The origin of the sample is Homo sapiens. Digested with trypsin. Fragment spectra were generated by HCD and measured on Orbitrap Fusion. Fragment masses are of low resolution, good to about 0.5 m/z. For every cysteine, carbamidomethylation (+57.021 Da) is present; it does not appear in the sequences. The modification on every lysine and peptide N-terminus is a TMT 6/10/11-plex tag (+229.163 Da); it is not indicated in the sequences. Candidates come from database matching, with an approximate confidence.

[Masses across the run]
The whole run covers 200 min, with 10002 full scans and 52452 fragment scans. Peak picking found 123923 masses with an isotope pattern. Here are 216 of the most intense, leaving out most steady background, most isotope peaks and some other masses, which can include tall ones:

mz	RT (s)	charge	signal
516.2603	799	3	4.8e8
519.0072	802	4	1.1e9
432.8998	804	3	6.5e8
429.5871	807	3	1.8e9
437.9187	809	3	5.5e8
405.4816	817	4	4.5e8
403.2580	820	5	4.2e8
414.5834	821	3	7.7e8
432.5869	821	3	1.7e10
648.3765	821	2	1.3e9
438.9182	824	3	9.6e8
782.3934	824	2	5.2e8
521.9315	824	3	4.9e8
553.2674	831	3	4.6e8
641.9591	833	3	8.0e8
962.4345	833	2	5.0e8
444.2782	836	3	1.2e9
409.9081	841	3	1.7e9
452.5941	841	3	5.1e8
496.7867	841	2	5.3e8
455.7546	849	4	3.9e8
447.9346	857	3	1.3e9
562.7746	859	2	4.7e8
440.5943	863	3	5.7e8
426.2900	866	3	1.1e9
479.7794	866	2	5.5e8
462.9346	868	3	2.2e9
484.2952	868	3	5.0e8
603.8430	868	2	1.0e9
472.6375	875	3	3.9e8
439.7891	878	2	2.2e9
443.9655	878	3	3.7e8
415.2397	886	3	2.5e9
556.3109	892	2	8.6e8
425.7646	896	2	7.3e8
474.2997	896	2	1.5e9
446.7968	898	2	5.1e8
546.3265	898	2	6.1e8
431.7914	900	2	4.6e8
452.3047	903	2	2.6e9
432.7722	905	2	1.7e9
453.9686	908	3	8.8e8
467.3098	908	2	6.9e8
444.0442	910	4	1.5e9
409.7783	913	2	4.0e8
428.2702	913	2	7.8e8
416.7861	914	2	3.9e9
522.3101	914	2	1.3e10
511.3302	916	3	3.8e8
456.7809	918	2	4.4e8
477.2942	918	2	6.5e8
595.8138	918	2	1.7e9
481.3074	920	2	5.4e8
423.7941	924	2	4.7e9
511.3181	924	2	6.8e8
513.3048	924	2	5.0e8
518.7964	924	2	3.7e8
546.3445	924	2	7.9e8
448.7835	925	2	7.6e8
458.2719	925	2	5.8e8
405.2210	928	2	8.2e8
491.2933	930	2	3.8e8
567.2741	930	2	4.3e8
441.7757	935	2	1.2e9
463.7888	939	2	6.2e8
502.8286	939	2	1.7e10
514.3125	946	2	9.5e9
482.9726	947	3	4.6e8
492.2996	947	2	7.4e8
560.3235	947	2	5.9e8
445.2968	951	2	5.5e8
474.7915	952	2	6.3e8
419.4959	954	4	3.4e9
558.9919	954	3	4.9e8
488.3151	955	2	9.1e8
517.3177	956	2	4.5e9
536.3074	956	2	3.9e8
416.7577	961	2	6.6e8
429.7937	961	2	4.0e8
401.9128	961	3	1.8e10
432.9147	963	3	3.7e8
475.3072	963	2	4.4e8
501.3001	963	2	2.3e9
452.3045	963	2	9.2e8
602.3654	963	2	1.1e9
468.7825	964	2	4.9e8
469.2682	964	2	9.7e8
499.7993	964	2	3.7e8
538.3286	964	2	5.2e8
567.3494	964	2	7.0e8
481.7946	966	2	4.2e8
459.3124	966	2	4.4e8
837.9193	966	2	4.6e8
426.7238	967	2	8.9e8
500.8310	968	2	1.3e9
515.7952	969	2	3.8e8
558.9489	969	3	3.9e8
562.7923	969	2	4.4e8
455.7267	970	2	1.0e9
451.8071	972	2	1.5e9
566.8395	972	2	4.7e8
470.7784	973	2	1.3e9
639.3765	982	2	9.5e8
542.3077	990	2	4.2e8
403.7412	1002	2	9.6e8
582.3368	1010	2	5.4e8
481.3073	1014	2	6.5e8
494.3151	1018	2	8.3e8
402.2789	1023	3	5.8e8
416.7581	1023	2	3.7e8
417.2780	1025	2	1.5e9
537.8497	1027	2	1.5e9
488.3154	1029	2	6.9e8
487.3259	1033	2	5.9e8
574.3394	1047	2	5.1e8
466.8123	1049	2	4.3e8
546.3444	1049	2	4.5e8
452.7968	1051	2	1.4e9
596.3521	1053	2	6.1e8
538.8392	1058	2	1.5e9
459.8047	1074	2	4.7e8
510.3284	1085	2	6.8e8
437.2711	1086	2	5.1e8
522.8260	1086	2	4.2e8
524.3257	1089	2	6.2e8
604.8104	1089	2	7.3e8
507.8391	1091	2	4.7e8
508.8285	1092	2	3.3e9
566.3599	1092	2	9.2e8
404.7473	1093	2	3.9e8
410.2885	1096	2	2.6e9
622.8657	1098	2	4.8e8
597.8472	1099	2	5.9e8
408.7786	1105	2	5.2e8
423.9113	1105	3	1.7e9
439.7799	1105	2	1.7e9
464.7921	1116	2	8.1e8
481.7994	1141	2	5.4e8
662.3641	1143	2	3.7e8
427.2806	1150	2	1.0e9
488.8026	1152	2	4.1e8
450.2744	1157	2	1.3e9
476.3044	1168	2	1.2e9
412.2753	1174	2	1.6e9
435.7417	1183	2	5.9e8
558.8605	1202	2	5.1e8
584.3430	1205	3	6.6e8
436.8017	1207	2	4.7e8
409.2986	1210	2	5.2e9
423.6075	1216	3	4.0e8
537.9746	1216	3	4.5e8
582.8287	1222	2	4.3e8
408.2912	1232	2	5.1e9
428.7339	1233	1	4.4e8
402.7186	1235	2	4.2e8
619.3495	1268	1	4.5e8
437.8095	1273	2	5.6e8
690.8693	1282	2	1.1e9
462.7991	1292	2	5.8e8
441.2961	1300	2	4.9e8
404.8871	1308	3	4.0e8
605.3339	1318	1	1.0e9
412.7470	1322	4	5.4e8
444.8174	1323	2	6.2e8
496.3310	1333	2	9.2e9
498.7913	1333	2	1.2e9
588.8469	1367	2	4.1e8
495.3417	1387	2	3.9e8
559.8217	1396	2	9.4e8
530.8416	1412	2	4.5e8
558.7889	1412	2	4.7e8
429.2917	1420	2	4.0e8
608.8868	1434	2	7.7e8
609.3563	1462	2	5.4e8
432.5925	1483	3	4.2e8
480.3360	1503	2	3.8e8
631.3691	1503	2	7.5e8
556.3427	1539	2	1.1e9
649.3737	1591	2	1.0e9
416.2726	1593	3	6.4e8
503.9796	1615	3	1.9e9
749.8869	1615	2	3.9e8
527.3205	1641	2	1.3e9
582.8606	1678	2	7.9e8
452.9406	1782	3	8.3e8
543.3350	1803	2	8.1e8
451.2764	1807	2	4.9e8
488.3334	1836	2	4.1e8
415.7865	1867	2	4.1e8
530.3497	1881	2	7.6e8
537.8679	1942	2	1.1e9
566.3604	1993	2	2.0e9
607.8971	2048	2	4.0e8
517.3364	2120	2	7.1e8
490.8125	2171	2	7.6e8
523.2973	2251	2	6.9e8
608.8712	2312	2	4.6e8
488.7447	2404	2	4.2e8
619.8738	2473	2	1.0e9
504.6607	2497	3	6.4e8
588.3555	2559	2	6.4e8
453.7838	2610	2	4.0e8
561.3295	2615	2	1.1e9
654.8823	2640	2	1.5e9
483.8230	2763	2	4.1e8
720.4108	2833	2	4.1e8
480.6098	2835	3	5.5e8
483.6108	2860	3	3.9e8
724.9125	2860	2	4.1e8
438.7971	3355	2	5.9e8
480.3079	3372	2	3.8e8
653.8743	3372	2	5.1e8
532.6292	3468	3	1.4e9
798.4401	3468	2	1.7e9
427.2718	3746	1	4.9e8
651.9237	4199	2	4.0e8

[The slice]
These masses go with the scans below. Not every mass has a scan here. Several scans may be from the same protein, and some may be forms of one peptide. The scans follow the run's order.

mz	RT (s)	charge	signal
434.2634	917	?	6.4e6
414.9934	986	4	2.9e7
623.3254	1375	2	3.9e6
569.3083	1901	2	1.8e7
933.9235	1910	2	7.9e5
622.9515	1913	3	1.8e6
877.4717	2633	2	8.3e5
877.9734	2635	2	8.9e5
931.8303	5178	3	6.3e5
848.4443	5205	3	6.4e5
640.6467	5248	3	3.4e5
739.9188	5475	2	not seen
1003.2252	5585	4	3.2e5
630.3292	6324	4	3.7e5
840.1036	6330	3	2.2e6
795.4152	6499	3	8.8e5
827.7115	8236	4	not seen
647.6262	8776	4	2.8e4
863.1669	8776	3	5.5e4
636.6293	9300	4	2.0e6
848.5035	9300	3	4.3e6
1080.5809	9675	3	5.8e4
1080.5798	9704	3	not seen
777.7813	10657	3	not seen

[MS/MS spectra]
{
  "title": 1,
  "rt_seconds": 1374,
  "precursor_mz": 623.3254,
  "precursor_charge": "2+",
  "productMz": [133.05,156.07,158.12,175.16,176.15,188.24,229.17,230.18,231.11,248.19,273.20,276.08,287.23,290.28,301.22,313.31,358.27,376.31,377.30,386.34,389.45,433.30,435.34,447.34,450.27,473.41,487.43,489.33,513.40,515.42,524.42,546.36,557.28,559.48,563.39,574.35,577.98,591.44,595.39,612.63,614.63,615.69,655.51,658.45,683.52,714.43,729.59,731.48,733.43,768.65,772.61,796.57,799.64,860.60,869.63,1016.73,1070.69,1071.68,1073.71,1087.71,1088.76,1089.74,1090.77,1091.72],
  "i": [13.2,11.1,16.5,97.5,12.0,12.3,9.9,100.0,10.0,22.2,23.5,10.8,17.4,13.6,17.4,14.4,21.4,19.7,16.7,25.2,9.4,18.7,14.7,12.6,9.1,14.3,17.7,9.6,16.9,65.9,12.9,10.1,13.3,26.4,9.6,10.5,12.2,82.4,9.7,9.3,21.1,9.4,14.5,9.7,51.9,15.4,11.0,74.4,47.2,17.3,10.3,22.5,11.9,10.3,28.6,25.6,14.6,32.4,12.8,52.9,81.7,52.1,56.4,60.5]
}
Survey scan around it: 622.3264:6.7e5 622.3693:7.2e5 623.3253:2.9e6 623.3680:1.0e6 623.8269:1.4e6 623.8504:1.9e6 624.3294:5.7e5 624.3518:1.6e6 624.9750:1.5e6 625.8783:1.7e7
What it could be:
1. GVEPALCDR | 0.99
Source protein: Bromodomain adjacent to zinc finger domain protein 2A (BAZ2A, Q9UIF9)
Ions assigned: 175.16 y1, 290.28 y2, 450.27 y3, 563.39 y4, 731.48 y6, 860.60 y7, 287.23 b1, 386.34 b2, 515.42 b3, 683.52 b5, 796.57 b6, 1071.68 b8, 546.36 y4-NH3, 714.43 y6-NH3, 358.27 a2, 487.43 a3, 655.51 a5, 273.20 y2-NH3 or y4-H2O^2, 614.63 parent-H2O^2

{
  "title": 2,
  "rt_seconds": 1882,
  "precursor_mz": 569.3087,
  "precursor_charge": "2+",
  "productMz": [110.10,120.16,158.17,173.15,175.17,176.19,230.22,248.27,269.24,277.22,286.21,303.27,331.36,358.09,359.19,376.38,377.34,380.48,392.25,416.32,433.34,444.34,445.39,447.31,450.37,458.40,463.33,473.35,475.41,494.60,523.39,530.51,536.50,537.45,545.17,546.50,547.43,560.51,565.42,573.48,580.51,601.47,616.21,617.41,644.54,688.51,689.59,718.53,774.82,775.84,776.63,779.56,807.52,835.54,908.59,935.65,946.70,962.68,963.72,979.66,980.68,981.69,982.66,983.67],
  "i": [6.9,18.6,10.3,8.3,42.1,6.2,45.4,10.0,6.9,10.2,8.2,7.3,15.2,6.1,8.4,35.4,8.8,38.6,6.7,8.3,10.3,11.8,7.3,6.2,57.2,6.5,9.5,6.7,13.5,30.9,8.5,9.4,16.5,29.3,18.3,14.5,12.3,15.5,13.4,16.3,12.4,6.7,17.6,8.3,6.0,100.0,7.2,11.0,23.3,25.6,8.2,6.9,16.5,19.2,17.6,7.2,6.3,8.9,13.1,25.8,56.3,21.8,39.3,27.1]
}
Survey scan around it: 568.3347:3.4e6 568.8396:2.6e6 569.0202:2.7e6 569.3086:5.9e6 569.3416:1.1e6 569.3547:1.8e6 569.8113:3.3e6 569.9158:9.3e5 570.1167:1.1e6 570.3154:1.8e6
What it could be:
1. TLEDFQR | 0.99
Source protein: 3-hydroxyacyl-CoA dehydrogenase type-2 (HSD17B10, Q99714) (or a close relative)
Ions assigned: 175.17 y1, 303.27 y2, 450.37 y3, 565.42 y4, 807.52 y6, 331.36 b1, 444.34 b2, 573.48 b3, 688.51 b4, 835.54 b5, 963.72 b6, 158.17 y1-NH3, 286.21 y2-NH3, 433.34 y3-NH3, 946.70 b6-NH3, 416.32 a2, 935.65 a6, 560.51 parent-H2O^2, 120.16 immonium F, 689.59 b4+i

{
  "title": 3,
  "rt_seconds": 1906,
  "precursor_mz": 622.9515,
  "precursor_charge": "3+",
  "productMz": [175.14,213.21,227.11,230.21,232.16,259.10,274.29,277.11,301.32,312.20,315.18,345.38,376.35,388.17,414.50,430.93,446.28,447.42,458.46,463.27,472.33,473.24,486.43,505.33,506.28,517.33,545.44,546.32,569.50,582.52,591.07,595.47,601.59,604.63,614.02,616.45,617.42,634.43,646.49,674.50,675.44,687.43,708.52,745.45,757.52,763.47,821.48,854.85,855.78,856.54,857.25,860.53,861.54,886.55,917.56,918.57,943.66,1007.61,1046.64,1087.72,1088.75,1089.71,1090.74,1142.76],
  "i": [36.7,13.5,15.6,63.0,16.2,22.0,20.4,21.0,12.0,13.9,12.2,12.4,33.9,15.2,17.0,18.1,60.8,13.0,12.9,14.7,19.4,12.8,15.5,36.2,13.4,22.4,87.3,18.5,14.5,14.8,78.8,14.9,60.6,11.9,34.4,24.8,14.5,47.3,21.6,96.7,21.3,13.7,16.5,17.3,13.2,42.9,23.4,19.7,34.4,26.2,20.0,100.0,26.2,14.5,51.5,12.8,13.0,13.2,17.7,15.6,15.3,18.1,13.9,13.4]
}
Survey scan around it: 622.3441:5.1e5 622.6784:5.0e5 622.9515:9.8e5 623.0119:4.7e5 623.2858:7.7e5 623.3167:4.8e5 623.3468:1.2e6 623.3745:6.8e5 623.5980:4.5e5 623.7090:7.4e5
What it could be:
1. SEVEM[+15.9949]EGPEECLGR | 0.99
Source protein: Bromodomain adjacent to zinc finger domain protein 2A (BAZ2A, Q9UIF9)
Ions assigned: 175.14 y1, 232.16 y2, 345.38 y3, 505.33 y4, 634.43 y5, 763.47 y6, 860.53 y7, 430.93 y7^2, 917.56 y8, 1046.64 y9, 446.28 b2, 545.44 b3, 674.50 b4, 821.48 b5, 1007.61 b7, 616.45 y5-H2O, 745.45 y6-H2O, 646.49 a4, 447.42 b2+i, 506.28 y4+i, 546.32 b3+i, 675.44 b4+i, 861.54 y7+i, 918.57 y8+i

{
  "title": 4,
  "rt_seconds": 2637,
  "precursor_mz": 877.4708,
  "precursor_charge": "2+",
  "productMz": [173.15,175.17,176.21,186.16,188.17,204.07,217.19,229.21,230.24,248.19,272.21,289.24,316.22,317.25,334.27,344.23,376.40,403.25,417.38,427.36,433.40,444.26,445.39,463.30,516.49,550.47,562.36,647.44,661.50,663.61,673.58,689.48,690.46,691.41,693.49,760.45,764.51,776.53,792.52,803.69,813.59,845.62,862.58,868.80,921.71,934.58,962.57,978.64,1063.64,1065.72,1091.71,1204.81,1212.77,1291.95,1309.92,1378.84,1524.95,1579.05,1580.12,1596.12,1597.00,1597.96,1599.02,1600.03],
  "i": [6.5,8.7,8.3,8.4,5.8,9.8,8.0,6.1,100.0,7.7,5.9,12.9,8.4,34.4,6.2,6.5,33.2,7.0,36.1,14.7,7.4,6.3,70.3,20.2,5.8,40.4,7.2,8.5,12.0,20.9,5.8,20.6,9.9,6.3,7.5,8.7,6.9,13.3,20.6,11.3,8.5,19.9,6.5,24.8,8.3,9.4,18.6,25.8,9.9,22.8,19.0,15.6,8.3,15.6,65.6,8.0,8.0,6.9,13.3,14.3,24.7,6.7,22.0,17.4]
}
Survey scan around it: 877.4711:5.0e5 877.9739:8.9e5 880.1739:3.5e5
What it could be:
1. SQPFSGEEISSK | 0.99
Source protein: Ubiquitin carboxyl-terminal hydrolase 54 (USP54, Q70EL1)
Ions assigned: 376.40 y1, 463.30 y2, 550.47 y3, 663.61 y4, 792.52 y5, 921.71 y6, 978.64 y7, 1065.72 y8, 1212.77 y9, 1309.92 y10, 317.25 b1, 445.39 b2, 689.48 b4, 776.53 b5, 962.57 b7, 1091.71 b8, 1204.81 b9, 1291.95 b10, 1378.84 b11, 427.36 b2-H2O, 289.24 a1, 417.38 a2, 661.50 a4, 934.58 a7, 1063.64 a8, 868.80 parent-H2O^2, 690.46 b4+i

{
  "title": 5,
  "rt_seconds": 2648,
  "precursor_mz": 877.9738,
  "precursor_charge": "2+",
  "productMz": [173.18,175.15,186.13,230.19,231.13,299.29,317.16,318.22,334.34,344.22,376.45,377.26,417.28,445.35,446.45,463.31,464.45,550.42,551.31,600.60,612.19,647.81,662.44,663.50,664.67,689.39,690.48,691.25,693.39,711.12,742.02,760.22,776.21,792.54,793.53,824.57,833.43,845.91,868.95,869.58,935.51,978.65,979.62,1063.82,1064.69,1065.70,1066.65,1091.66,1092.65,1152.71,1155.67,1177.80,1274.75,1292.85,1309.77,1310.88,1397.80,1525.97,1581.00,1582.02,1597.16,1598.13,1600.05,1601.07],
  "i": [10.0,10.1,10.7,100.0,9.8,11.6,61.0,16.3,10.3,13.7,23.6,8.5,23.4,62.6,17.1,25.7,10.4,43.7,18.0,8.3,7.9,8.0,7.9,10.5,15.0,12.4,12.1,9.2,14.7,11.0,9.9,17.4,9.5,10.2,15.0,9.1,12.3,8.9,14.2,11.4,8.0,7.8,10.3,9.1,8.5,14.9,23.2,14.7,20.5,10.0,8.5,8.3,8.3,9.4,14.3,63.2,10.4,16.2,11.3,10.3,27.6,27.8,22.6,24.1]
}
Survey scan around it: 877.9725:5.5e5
What it could be:
1. SQPFSGEEISSK picked at isotope +1 | 0.99
Source protein: Ubiquitin carboxyl-terminal hydrolase 54 (USP54, Q70EL1)
Ions assigned: 376.45 y1, 463.31 y2, 550.42 y3, 663.50 y4, 792.54 y5, 978.65 y7, 1065.70 y8, 1309.77 y10, 317.16 b1, 445.35 b2, 689.39 b4, 833.43 b6, 1091.66 b8, 1274.75 b10-NH3, 417.28 a2, 377.26 y1+i, 446.45 b2+i, 464.45 y2+i, 551.31 y3+i

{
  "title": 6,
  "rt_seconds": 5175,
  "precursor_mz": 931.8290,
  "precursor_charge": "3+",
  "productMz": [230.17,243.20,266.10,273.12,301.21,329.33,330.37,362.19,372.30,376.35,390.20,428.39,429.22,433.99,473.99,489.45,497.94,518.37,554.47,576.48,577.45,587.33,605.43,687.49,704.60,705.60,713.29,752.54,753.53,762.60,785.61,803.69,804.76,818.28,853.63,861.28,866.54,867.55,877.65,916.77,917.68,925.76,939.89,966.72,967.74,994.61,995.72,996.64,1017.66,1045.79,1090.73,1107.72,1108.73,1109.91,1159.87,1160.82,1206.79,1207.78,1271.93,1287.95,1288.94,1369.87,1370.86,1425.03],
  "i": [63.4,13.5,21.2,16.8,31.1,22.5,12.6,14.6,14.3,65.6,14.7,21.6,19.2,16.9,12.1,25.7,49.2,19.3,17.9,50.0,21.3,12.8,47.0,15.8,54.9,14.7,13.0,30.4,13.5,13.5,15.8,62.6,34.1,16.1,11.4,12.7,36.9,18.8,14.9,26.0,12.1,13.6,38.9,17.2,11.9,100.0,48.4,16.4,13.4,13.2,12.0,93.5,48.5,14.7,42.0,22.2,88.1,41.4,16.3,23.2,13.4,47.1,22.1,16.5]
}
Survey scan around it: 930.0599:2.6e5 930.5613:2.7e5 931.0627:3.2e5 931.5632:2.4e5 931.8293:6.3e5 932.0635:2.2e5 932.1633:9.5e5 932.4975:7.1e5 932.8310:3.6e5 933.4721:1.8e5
What it could be:
1. CQSFNQLVYHQNEIVQSLK | 0.99
Source protein: Small subunit processome component 20 homolog (UTP20, O75691)
Ions assigned: 376.35 y1, 489.45 y2, 576.48 y3, 704.60 y4, 803.69 y5, 916.77 y6, 1045.79 y7, 1159.87 y8, 1287.95 y9, 1425.03 y10, 713.29 y10^2, 518.37 b2, 605.43 b3, 752.54 b4, 866.54 b5, 433.99 b5^2, 994.61 b6, 497.94 b6^2, 1107.72 b7, 554.47 b7^2, 1206.79 b8, 1369.87 b9, 818.28 b11^2, 939.89 b13^2, 1090.73 b7-NH3, 785.61 y11-H2O^2 or y5-H2O, 705.60 y4+i, 753.53 b4+i, 804.76 y5+i, 867.55 b5+i, 917.68 y6+i, 995.72 b6+i, 1108.73 b7+i, 1160.82 y8+i, 1207.78 b8+i, 1288.94 y9+i, 1370.86 b9+i

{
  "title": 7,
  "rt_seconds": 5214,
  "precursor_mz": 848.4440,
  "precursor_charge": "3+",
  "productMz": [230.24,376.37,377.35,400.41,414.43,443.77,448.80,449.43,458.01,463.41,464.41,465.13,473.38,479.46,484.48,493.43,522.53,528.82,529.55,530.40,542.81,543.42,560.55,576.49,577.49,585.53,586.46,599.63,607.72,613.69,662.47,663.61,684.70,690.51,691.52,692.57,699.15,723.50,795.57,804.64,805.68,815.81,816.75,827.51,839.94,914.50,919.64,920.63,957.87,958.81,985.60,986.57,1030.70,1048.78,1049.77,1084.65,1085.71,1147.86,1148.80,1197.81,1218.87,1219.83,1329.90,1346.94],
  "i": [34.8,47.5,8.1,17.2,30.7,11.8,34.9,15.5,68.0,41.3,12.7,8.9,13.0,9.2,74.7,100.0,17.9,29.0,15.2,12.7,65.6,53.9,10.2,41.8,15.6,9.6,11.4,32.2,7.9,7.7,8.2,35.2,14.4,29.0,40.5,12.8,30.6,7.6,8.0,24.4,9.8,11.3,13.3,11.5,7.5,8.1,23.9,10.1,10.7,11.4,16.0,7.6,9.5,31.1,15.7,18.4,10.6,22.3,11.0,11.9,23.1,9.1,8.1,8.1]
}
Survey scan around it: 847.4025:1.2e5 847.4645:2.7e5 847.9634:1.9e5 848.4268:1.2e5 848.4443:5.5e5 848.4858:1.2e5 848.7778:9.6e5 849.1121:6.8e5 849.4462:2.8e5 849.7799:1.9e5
What it could be:
1. NGECHSAVIQAVEDLDLSK | 0.99
Source protein: Small subunit processome component 20 homolog (UTP20, O75691)
Ions assigned: 376.37 y1, 463.41 y2, 576.49 y3, 691.52 y4, 804.64 y5, 919.64 y6, 1048.78 y7, 1147.86 y8, 1218.87 y9, 1346.94 y10, 815.81 y13^2, 827.51 b5, 414.43 b5^2, 914.50 b6, 458.01 b6^2, 985.60 b7, 493.43 b7^2, 1084.65 b8, 542.81 b8^2, 1197.81 b9, 599.63 b9^2, 663.61 b10^2, 699.15 b11^2, 1030.70 y7-H2O, 662.47 a4, 377.35 y1+i, 464.41 y2+i, 577.49 y3+i, 692.57 y4+i, 805.68 y5+i, 920.63 y6+i, 986.57 b7+i, 1049.77 y7+i, 1085.71 b8+i, 1148.80 y8+i, 1219.83 y9+i

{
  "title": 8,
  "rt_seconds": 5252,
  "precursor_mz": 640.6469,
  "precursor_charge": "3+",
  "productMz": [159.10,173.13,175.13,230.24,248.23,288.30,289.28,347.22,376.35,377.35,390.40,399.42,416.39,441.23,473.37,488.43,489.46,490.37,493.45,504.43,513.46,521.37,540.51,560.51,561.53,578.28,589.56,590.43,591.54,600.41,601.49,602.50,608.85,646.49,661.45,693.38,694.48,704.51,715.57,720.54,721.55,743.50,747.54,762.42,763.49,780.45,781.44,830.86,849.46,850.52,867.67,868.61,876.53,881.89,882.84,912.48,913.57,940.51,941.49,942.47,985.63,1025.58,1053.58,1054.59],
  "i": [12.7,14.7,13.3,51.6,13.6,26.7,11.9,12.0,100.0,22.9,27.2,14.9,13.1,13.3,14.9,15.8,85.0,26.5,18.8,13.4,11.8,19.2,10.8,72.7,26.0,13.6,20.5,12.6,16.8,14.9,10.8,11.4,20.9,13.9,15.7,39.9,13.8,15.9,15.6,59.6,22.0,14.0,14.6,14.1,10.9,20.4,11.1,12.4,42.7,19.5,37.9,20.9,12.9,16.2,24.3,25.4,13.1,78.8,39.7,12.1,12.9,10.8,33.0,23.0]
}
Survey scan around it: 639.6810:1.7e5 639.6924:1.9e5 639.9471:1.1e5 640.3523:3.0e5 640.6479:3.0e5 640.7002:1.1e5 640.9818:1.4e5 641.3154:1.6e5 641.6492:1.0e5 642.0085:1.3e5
What it could be:
1. CMGDSCIFCALK | 0.99
Source protein: Ubiquitin carboxyl-terminal hydrolase 54 (USP54, Q70EL1)
Ions assigned: 376.35 y1, 489.46 y2, 560.51 y3, 720.54 y4, 867.67 y5, 390.40 b1, 521.37 b2, 578.28 b3, 693.38 b4, 780.45 b5, 940.51 b6, 1053.58 b7, 762.42 b5-H2O, 493.45 a2, 377.35 y1+i, 490.37 y2+i, 561.53 y3+i, 694.48 b4+i, 721.55 y4+i, 781.44 b5+i, 868.61 y5+i, 941.49 b6+i, 1054.59 b7+i

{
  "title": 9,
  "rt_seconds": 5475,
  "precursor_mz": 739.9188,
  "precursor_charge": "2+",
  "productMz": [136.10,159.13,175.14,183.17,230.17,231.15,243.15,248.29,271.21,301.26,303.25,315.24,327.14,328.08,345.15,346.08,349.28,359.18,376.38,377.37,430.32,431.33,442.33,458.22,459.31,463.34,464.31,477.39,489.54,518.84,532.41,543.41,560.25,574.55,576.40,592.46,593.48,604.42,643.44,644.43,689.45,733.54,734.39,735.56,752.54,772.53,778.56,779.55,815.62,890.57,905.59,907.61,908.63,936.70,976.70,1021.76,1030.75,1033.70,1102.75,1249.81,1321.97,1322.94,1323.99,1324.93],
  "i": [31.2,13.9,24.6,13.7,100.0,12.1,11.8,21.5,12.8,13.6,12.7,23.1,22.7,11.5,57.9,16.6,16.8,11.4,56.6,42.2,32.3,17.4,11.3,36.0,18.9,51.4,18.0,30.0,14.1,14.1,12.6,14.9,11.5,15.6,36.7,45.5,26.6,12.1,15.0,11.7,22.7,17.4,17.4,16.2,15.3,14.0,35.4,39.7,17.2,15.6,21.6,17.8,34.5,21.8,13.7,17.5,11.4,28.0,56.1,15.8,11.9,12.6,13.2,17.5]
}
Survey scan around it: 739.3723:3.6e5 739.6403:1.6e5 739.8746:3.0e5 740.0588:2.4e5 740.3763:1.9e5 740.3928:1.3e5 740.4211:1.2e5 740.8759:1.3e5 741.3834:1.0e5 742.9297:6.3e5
What it could be:
1. FPNFTNQLLR | 0.50
2. DAVEQMSLK | 0.15
Source protein: Trafficking protein particle complex subunit 11 (TRAPPC11, Q7Z392), if the peptide is right
Ions assigned (best match): 175.14 y1, 643.44 y5, 1102.75 y9, 271.21 y2-NH3, 349.28 a1, 560.25 a3

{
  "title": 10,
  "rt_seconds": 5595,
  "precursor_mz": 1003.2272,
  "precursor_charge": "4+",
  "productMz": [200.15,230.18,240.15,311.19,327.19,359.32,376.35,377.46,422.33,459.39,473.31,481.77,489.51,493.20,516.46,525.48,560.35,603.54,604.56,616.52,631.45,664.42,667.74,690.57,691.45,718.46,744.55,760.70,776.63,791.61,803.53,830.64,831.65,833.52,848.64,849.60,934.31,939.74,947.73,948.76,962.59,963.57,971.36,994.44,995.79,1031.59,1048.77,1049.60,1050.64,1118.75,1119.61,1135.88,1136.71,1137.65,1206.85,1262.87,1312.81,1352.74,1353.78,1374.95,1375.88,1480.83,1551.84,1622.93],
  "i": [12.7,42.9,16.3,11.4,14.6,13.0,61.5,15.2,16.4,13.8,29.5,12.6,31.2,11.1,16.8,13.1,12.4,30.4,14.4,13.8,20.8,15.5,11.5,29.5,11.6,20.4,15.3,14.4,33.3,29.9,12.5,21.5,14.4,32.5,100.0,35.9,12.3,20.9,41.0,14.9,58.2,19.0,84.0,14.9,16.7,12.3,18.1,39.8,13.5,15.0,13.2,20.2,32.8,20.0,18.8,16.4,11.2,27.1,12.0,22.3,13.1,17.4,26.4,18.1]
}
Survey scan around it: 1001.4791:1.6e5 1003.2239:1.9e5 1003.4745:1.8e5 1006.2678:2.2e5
What it could be:
1. ENGTSDESSSEQAAFNCFAQASSPAASTVGTSNLK picked at isotope +1 | 0.98
Source protein: T-box transcription factor TBX3 (TBX3, O15119)
Ions assigned: 376.35 y1, 489.51 y2, 603.54 y3, 690.57 y4, 791.61 y5, 848.64 y6, 947.73 y7, 1048.77 y8, 1135.88 y9, 1206.85 y10, 1374.95 y12, 359.32 b1, 473.31 b2, 631.45 b4, 718.46 b5, 833.52 b6, 962.59 b7, 1049.60 b8, 1136.71 b9, 1352.74 b11, 1551.84 b13, 776.63 b13^2, 1622.93 b14, 830.64 y6-H2O, 1118.75 y9-NH3, 1031.59 b8-H2O, 1480.83 b12 or y27^2, 377.46 y1+i, 604.56 y3+i, 691.45 y4+i, 849.60 y6+i, 948.76 y7+i, 963.57 b7+i, 1050.64 b8+i, 1137.65 b9+i, 1353.78 b11+i, 1375.88 y12+i

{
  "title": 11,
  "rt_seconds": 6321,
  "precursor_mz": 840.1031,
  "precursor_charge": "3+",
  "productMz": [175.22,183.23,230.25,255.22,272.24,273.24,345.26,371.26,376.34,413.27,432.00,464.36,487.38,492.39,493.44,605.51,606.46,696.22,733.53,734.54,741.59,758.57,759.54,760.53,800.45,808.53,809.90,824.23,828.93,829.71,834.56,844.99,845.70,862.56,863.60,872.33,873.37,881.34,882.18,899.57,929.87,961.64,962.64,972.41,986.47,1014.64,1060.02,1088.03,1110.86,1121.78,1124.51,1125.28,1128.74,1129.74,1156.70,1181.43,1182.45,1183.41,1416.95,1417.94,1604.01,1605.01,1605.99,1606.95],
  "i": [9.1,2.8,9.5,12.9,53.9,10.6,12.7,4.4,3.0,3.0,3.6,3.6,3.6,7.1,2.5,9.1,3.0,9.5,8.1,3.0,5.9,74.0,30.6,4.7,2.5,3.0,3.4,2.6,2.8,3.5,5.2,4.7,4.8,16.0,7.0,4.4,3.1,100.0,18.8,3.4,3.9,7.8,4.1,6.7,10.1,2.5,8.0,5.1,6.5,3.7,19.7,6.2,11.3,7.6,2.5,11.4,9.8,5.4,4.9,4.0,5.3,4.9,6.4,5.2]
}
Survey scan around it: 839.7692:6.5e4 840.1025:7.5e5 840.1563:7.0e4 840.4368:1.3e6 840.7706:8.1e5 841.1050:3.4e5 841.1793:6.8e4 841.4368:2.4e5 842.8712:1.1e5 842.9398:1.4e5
What it could be:
1. DFLQEVCLRPSADPIFEPR | 0.99
Source protein: Bromodomain adjacent to zinc finger domain protein 2A (BAZ2A, Q9UIF9)
Ions assigned: 175.22 y1, 272.24 y2, 758.57 y6, 1128.74 y10, 345.26 b1, 492.39 b2, 605.51 b3, 733.53 b4, 862.56 b5, 961.64 b6, 1121.78 b7, 696.22 b9^2, 881.34 b13^2, 986.47 b15^2, 1124.51 b17^2, 255.22 y2-NH3, 741.59 y6-NH3, 464.36 a2, 493.44 b2+i, 606.46 b3+i, 734.54 b4+i, 759.54 y6+i, 863.60 b5+i, 962.64 b6+i, 1129.74 y10+i

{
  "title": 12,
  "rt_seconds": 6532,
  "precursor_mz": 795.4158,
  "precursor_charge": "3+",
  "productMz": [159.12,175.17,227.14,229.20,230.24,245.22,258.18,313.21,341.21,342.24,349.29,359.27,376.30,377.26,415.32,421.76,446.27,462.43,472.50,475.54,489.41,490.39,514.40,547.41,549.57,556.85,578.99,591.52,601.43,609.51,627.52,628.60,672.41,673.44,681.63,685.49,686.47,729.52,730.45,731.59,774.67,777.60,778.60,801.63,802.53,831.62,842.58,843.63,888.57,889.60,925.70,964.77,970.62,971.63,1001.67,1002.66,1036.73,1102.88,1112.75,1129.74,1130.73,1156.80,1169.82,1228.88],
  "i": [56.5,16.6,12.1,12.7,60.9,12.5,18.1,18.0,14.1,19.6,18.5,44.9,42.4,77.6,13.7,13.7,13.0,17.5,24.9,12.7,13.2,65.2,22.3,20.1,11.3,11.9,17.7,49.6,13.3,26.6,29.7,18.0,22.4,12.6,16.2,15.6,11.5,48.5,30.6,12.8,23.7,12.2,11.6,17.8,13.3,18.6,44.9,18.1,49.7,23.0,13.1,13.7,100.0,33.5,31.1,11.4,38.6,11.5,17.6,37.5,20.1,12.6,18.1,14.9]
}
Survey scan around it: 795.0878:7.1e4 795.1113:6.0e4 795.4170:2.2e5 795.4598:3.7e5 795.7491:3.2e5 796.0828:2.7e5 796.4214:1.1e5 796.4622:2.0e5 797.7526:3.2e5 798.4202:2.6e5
What it could be:
1. DTPEGLQWVQLSAEEIPSR | 0.99
Source protein: Bromodomain adjacent to zinc finger domain protein 2A (BAZ2A, Q9UIF9)
Ions assigned: 175.17 y1, 359.27 y3, 472.50 y4, 601.43 y5, 730.45 y6, 801.63 y7, 888.57 y8, 1001.67 y9, 1129.74 y10, 1228.88 y11, 446.27 b2, 672.41 b4, 729.52 b5, 842.58 b6, 970.62 b7, 1156.80 b8, 245.22 y2-NH3, 159.12 immonium W, 673.44 b4+i, 731.59 y6+i, 843.63 b6+i, 889.60 y8+i, 971.63 b7+i, 1002.66 y9+i, 1130.73 y10+i

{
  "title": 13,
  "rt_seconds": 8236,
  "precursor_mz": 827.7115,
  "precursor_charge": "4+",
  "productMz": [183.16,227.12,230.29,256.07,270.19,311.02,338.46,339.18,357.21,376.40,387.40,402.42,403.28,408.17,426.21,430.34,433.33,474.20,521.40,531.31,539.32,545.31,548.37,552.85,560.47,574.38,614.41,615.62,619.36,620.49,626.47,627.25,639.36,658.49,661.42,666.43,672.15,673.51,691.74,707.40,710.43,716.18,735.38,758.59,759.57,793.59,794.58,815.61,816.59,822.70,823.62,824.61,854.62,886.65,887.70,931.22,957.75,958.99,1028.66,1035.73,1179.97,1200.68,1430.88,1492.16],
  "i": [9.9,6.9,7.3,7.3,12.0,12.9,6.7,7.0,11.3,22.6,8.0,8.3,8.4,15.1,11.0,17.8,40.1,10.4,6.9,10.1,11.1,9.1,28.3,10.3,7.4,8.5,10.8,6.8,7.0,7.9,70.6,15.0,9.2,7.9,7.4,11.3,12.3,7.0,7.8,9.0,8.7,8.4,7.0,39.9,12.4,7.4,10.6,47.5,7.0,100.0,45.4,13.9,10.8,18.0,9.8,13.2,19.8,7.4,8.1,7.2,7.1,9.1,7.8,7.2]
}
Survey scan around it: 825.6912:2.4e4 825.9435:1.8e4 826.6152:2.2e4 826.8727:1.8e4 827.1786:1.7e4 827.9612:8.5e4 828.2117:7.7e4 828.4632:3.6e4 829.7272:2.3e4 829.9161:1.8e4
What it could be:
1. SIPVPVPDGSSLLTTALPSM[+15.9949]AAAAGPLDGK | 0.90
Source protein: T-box transcription factor TBX3 (TBX3, O15119)
Ions assigned: 376.40 y1, 433.33 y2, 548.37 y3, 661.42 y4, 758.59 y5, 815.61 y6, 886.65 y7, 957.75 y8, 1028.66 y9, 1430.88 y13, 716.18 y13^2, 430.34 b2, 626.47 b4, 822.70 b6, 1492.16 b13, 402.42 a2, 794.58 a6, 759.57 y5+i, 816.59 y6+i, 887.70 y7+i

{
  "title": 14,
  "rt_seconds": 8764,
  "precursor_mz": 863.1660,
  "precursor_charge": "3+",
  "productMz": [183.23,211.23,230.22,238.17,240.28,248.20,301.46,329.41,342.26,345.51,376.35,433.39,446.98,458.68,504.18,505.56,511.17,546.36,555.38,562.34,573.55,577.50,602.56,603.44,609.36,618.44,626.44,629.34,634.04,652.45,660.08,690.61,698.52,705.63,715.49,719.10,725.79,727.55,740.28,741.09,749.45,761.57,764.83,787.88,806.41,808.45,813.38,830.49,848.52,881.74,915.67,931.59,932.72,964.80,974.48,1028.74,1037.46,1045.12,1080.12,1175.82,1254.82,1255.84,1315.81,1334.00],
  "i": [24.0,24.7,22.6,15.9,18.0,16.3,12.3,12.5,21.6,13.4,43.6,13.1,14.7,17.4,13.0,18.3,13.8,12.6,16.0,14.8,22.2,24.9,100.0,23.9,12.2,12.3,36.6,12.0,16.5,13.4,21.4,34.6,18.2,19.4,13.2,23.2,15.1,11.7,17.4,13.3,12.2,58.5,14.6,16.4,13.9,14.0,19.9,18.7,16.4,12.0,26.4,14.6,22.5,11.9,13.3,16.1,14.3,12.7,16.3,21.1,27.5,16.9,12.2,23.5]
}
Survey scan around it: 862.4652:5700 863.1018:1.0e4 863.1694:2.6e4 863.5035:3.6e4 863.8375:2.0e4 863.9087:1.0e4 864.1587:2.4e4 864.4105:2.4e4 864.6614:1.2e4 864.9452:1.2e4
What it could be:
1. VM[+15.9949]TIAPGLFGTPLLTS[+27.9949]LPEK | 0.85
Source protein: 3-hydroxyacyl-CoA dehydrogenase type-2 (HSD17B10, Q99714)
Ions assigned: 376.35 y1, 505.56 y2, 602.56 y3, 715.49 y4, 830.49 y5, 931.59 y6, 1254.82 y9, 329.41 b1, 577.50 b3, 690.61 b4, 761.57 b5, 915.67 b7, 1028.74 b8, 1175.82 b9, 1334.00 b11, 301.46 a1, 603.44 y3+i, 1255.84 y9+i

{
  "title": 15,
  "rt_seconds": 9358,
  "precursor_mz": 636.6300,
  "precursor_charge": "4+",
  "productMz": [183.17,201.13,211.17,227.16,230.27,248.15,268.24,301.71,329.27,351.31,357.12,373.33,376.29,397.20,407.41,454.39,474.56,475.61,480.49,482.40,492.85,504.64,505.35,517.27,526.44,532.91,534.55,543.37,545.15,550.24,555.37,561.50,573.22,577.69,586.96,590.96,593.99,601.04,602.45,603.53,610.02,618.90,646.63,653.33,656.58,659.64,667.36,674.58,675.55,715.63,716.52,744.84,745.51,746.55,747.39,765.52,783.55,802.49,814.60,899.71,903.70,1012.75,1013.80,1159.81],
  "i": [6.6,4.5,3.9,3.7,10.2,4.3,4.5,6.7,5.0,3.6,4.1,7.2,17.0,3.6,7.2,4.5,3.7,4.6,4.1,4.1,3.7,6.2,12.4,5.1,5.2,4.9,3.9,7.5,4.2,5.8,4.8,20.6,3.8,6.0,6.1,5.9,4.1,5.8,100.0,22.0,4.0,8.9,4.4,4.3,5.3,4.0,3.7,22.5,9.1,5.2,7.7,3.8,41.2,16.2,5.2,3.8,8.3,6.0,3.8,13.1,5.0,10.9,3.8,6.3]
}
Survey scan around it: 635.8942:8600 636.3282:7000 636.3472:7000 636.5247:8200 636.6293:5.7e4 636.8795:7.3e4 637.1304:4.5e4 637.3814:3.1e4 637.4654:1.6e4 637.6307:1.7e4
Against scan 14, the neutral mass is about 43.99 Da lighter. Recurring here: that scan's b1, y1, y2, y3 and y4.
What it could be:
1. VMTIAPGLFGTPLLTSLPEK | 0.99
Source protein: 3-hydroxyacyl-CoA dehydrogenase type-2 (HSD17B10, Q99714)
Ions assigned: 376.29 y1, 505.35 y2, 602.45 y3, 715.63 y4, 802.49 y5, 903.70 y6, 329.27 b1, 561.50 b3, 674.58 b4, 745.51 b5, 899.71 b7, 1012.75 b8, 1159.81 b9, 659.64 b11^2, 543.37 b3-H2O, 603.53 y3+i, 675.55 b4+i, 746.55 b5+i, 1013.80 b8+i

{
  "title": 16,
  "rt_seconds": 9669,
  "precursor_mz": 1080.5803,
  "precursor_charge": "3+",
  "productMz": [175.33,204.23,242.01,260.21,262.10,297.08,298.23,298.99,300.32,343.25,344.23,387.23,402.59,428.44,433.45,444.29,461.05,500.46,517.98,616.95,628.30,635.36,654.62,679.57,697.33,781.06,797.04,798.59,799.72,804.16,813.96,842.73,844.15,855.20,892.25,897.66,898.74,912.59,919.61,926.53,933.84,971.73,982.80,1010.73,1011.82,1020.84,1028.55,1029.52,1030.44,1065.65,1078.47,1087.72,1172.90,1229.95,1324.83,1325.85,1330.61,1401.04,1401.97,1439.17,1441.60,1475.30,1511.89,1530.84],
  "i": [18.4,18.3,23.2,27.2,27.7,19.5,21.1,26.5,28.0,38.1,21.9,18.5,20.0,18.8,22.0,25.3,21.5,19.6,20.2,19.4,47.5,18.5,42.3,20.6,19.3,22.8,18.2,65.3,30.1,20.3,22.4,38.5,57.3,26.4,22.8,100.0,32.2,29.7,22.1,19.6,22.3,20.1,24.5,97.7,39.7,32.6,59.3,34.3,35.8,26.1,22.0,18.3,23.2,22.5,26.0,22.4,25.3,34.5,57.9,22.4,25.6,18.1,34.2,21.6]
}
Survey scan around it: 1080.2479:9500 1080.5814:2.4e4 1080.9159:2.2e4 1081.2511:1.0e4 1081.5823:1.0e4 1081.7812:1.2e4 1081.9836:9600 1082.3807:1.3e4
What it could be:
1. DVPSLGVLQEGLLCQGDSLGEVQDLLVR picked at isotope +1 | 0.90
Source protein: Bromodomain adjacent to zinc finger domain protein 2A (BAZ2A, Q9UIF9)
Ions assigned: 175.33 y1, 387.23 y3, 500.46 y4, 842.73 y7, 971.73 y8, 1028.55 y9, 1401.04 y13, 444.29 b2, 628.30 b4, 798.59 b6, 897.66 b7, 1010.73 b8, 1324.83 b11, 982.80 a8, 799.72 b6+i, 898.74 b7+i, 1011.82 b8+i, 1029.52 y9+i, 1325.85 b11+i

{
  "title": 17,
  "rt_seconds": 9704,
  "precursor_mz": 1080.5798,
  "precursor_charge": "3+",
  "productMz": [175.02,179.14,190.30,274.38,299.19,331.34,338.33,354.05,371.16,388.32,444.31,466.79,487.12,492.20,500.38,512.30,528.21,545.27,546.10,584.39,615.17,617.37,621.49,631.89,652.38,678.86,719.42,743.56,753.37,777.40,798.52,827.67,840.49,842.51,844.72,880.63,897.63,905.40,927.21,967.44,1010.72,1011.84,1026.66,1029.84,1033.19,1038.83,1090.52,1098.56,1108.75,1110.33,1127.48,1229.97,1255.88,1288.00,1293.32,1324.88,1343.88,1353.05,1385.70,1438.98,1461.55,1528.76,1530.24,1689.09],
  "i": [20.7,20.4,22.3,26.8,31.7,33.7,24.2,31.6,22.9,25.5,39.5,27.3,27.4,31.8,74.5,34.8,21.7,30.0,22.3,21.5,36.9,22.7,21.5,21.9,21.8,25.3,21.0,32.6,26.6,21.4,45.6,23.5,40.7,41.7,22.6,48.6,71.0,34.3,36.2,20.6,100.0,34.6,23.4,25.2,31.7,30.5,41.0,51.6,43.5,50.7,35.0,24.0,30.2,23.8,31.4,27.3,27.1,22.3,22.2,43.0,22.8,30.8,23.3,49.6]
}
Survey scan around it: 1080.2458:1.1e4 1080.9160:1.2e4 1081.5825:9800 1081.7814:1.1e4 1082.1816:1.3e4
What it could be:
1. DVPSLGVLQEGLLCQGDSLGEVQDLLVR picked at isotope +1 | 0.99
Source protein: Bromodomain adjacent to zinc finger domain protein 2A (BAZ2A, Q9UIF9)
Ions assigned: 175.02 y1, 274.38 y2, 500.38 y4, 743.56 y6, 842.51 y7, 1343.88 y12, 1528.76 y14, 1689.09 y15, 444.31 b2, 798.52 b6, 897.63 b7, 1010.72 b8, 1324.88 b11, 719.42 b12^2, 615.17 y11^2 or y5, 1011.84 b8+i

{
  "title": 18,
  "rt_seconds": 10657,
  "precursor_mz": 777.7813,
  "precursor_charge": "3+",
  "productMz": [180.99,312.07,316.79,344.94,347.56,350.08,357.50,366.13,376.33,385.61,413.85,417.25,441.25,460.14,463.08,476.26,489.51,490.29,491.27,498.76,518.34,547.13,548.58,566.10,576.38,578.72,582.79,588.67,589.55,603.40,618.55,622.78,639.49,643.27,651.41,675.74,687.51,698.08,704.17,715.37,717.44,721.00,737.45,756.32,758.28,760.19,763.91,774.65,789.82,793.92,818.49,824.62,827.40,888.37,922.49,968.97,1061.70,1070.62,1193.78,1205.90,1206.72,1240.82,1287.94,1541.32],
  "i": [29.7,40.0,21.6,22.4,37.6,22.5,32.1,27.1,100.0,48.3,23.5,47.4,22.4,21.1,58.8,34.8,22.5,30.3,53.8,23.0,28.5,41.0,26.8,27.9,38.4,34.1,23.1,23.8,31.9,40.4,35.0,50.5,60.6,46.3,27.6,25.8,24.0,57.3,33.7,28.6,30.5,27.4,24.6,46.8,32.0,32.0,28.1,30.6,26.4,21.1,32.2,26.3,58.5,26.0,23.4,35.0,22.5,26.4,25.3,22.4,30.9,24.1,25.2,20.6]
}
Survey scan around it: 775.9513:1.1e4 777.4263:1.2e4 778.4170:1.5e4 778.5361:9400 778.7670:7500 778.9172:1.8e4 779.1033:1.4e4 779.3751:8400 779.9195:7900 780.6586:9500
What it could be: no peptide assigned

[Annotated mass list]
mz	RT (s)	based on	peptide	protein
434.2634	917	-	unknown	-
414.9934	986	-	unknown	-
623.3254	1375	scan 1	GVEPALCDR	BAZ2A
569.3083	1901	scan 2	TLEDFQR	HSD17B10 (or a close relative)
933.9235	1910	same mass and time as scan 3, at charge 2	SEVEM[+15.9949]EGPEECLGR	BAZ2A
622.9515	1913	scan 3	SEVEM[+15.9949]EGPEECLGR	BAZ2A
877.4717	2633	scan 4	SQPFSGEEISSK	USP54
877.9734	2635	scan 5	SQPFSGEEISSK picked at isotope +1	USP54
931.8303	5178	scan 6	CQSFNQLVYHQNEIVQSLK	UTP20
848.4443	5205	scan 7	NGECHSAVIQAVEDLDLSK	UTP20
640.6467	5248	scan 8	CMGDSCIFCALK	USP54
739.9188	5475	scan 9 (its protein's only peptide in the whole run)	FPNFTNQLLR (uncertain)	TRAPPC11, if the peptide is right (rests on one peptide)
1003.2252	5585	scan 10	ENGTSDESSSEQAAFNCFAQASSPAASTVGTSNLK picked at isotope +1	TBX3
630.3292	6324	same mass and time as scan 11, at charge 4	DFLQEVCLRPSADPIFEPR	BAZ2A
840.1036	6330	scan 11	DFLQEVCLRPSADPIFEPR	BAZ2A
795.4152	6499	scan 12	DTPEGLQWVQLSAEEIPSR	BAZ2A
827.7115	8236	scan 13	SIPVPVPDGSSLLTTALPSM[+15.9949]AAAAGPLDGK	TBX3
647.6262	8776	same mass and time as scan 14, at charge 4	VM[+15.9949]TIAPGLFGTPLLTS[+27.9949]LPEK	HSD17B10
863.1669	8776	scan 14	VM[+15.9949]TIAPGLFGTPLLTS[+27.9949]LPEK	HSD17B10
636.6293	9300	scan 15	VMTIAPGLFGTPLLTSLPEK	HSD17B10
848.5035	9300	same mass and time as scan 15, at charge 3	VMTIAPGLFGTPLLTSLPEK	HSD17B10
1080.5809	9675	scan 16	DVPSLGVLQEGLLCQGDSLGEVQDLLVR picked at isotope +1	BAZ2A
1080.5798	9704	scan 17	DVPSLGVLQEGLLCQGDSLGEVQDLLVR picked at isotope +1	BAZ2A
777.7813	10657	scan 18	unknown	-

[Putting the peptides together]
- Scans 1, 3, 11, 12, 16 and 17: 5 peptides of Bromodomain adjacent to zinc finger domain protein 2A (BAZ2A, Q9UIF9). These scans cover residues 626-644, 875-902, 949-957, 1027-1040 and 1474-1492 of its 1905 residues.
- Scans 2, 14 and 15: 2 peptides of 3-hydroxyacyl-CoA dehydrogenase type-2 (HSD17B10, Q99714). These scans cover residues 110-116 and 193-212 of its 261 residues. 1 of the peptides could also come from a close relative.
- Scans 4, 5 and 8: 2 peptides of Ubiquitin carboxyl-terminal hydrolase 54 (USP54, Q70EL1). These scans cover residues 69-80 and 727-738 of its 1684 residues.
- Scans 6 and 7: 2 peptides of Small subunit processome component 20 homolog (UTP20, O75691). These scans cover residues 75-93 and 1069-1087 of its 2785 residues.
- Scans 10 and 13: 2 peptides of T-box transcription factor TBX3 (TBX3, O15119). These scans cover residues 332-366 and 644-673 of its 743 residues.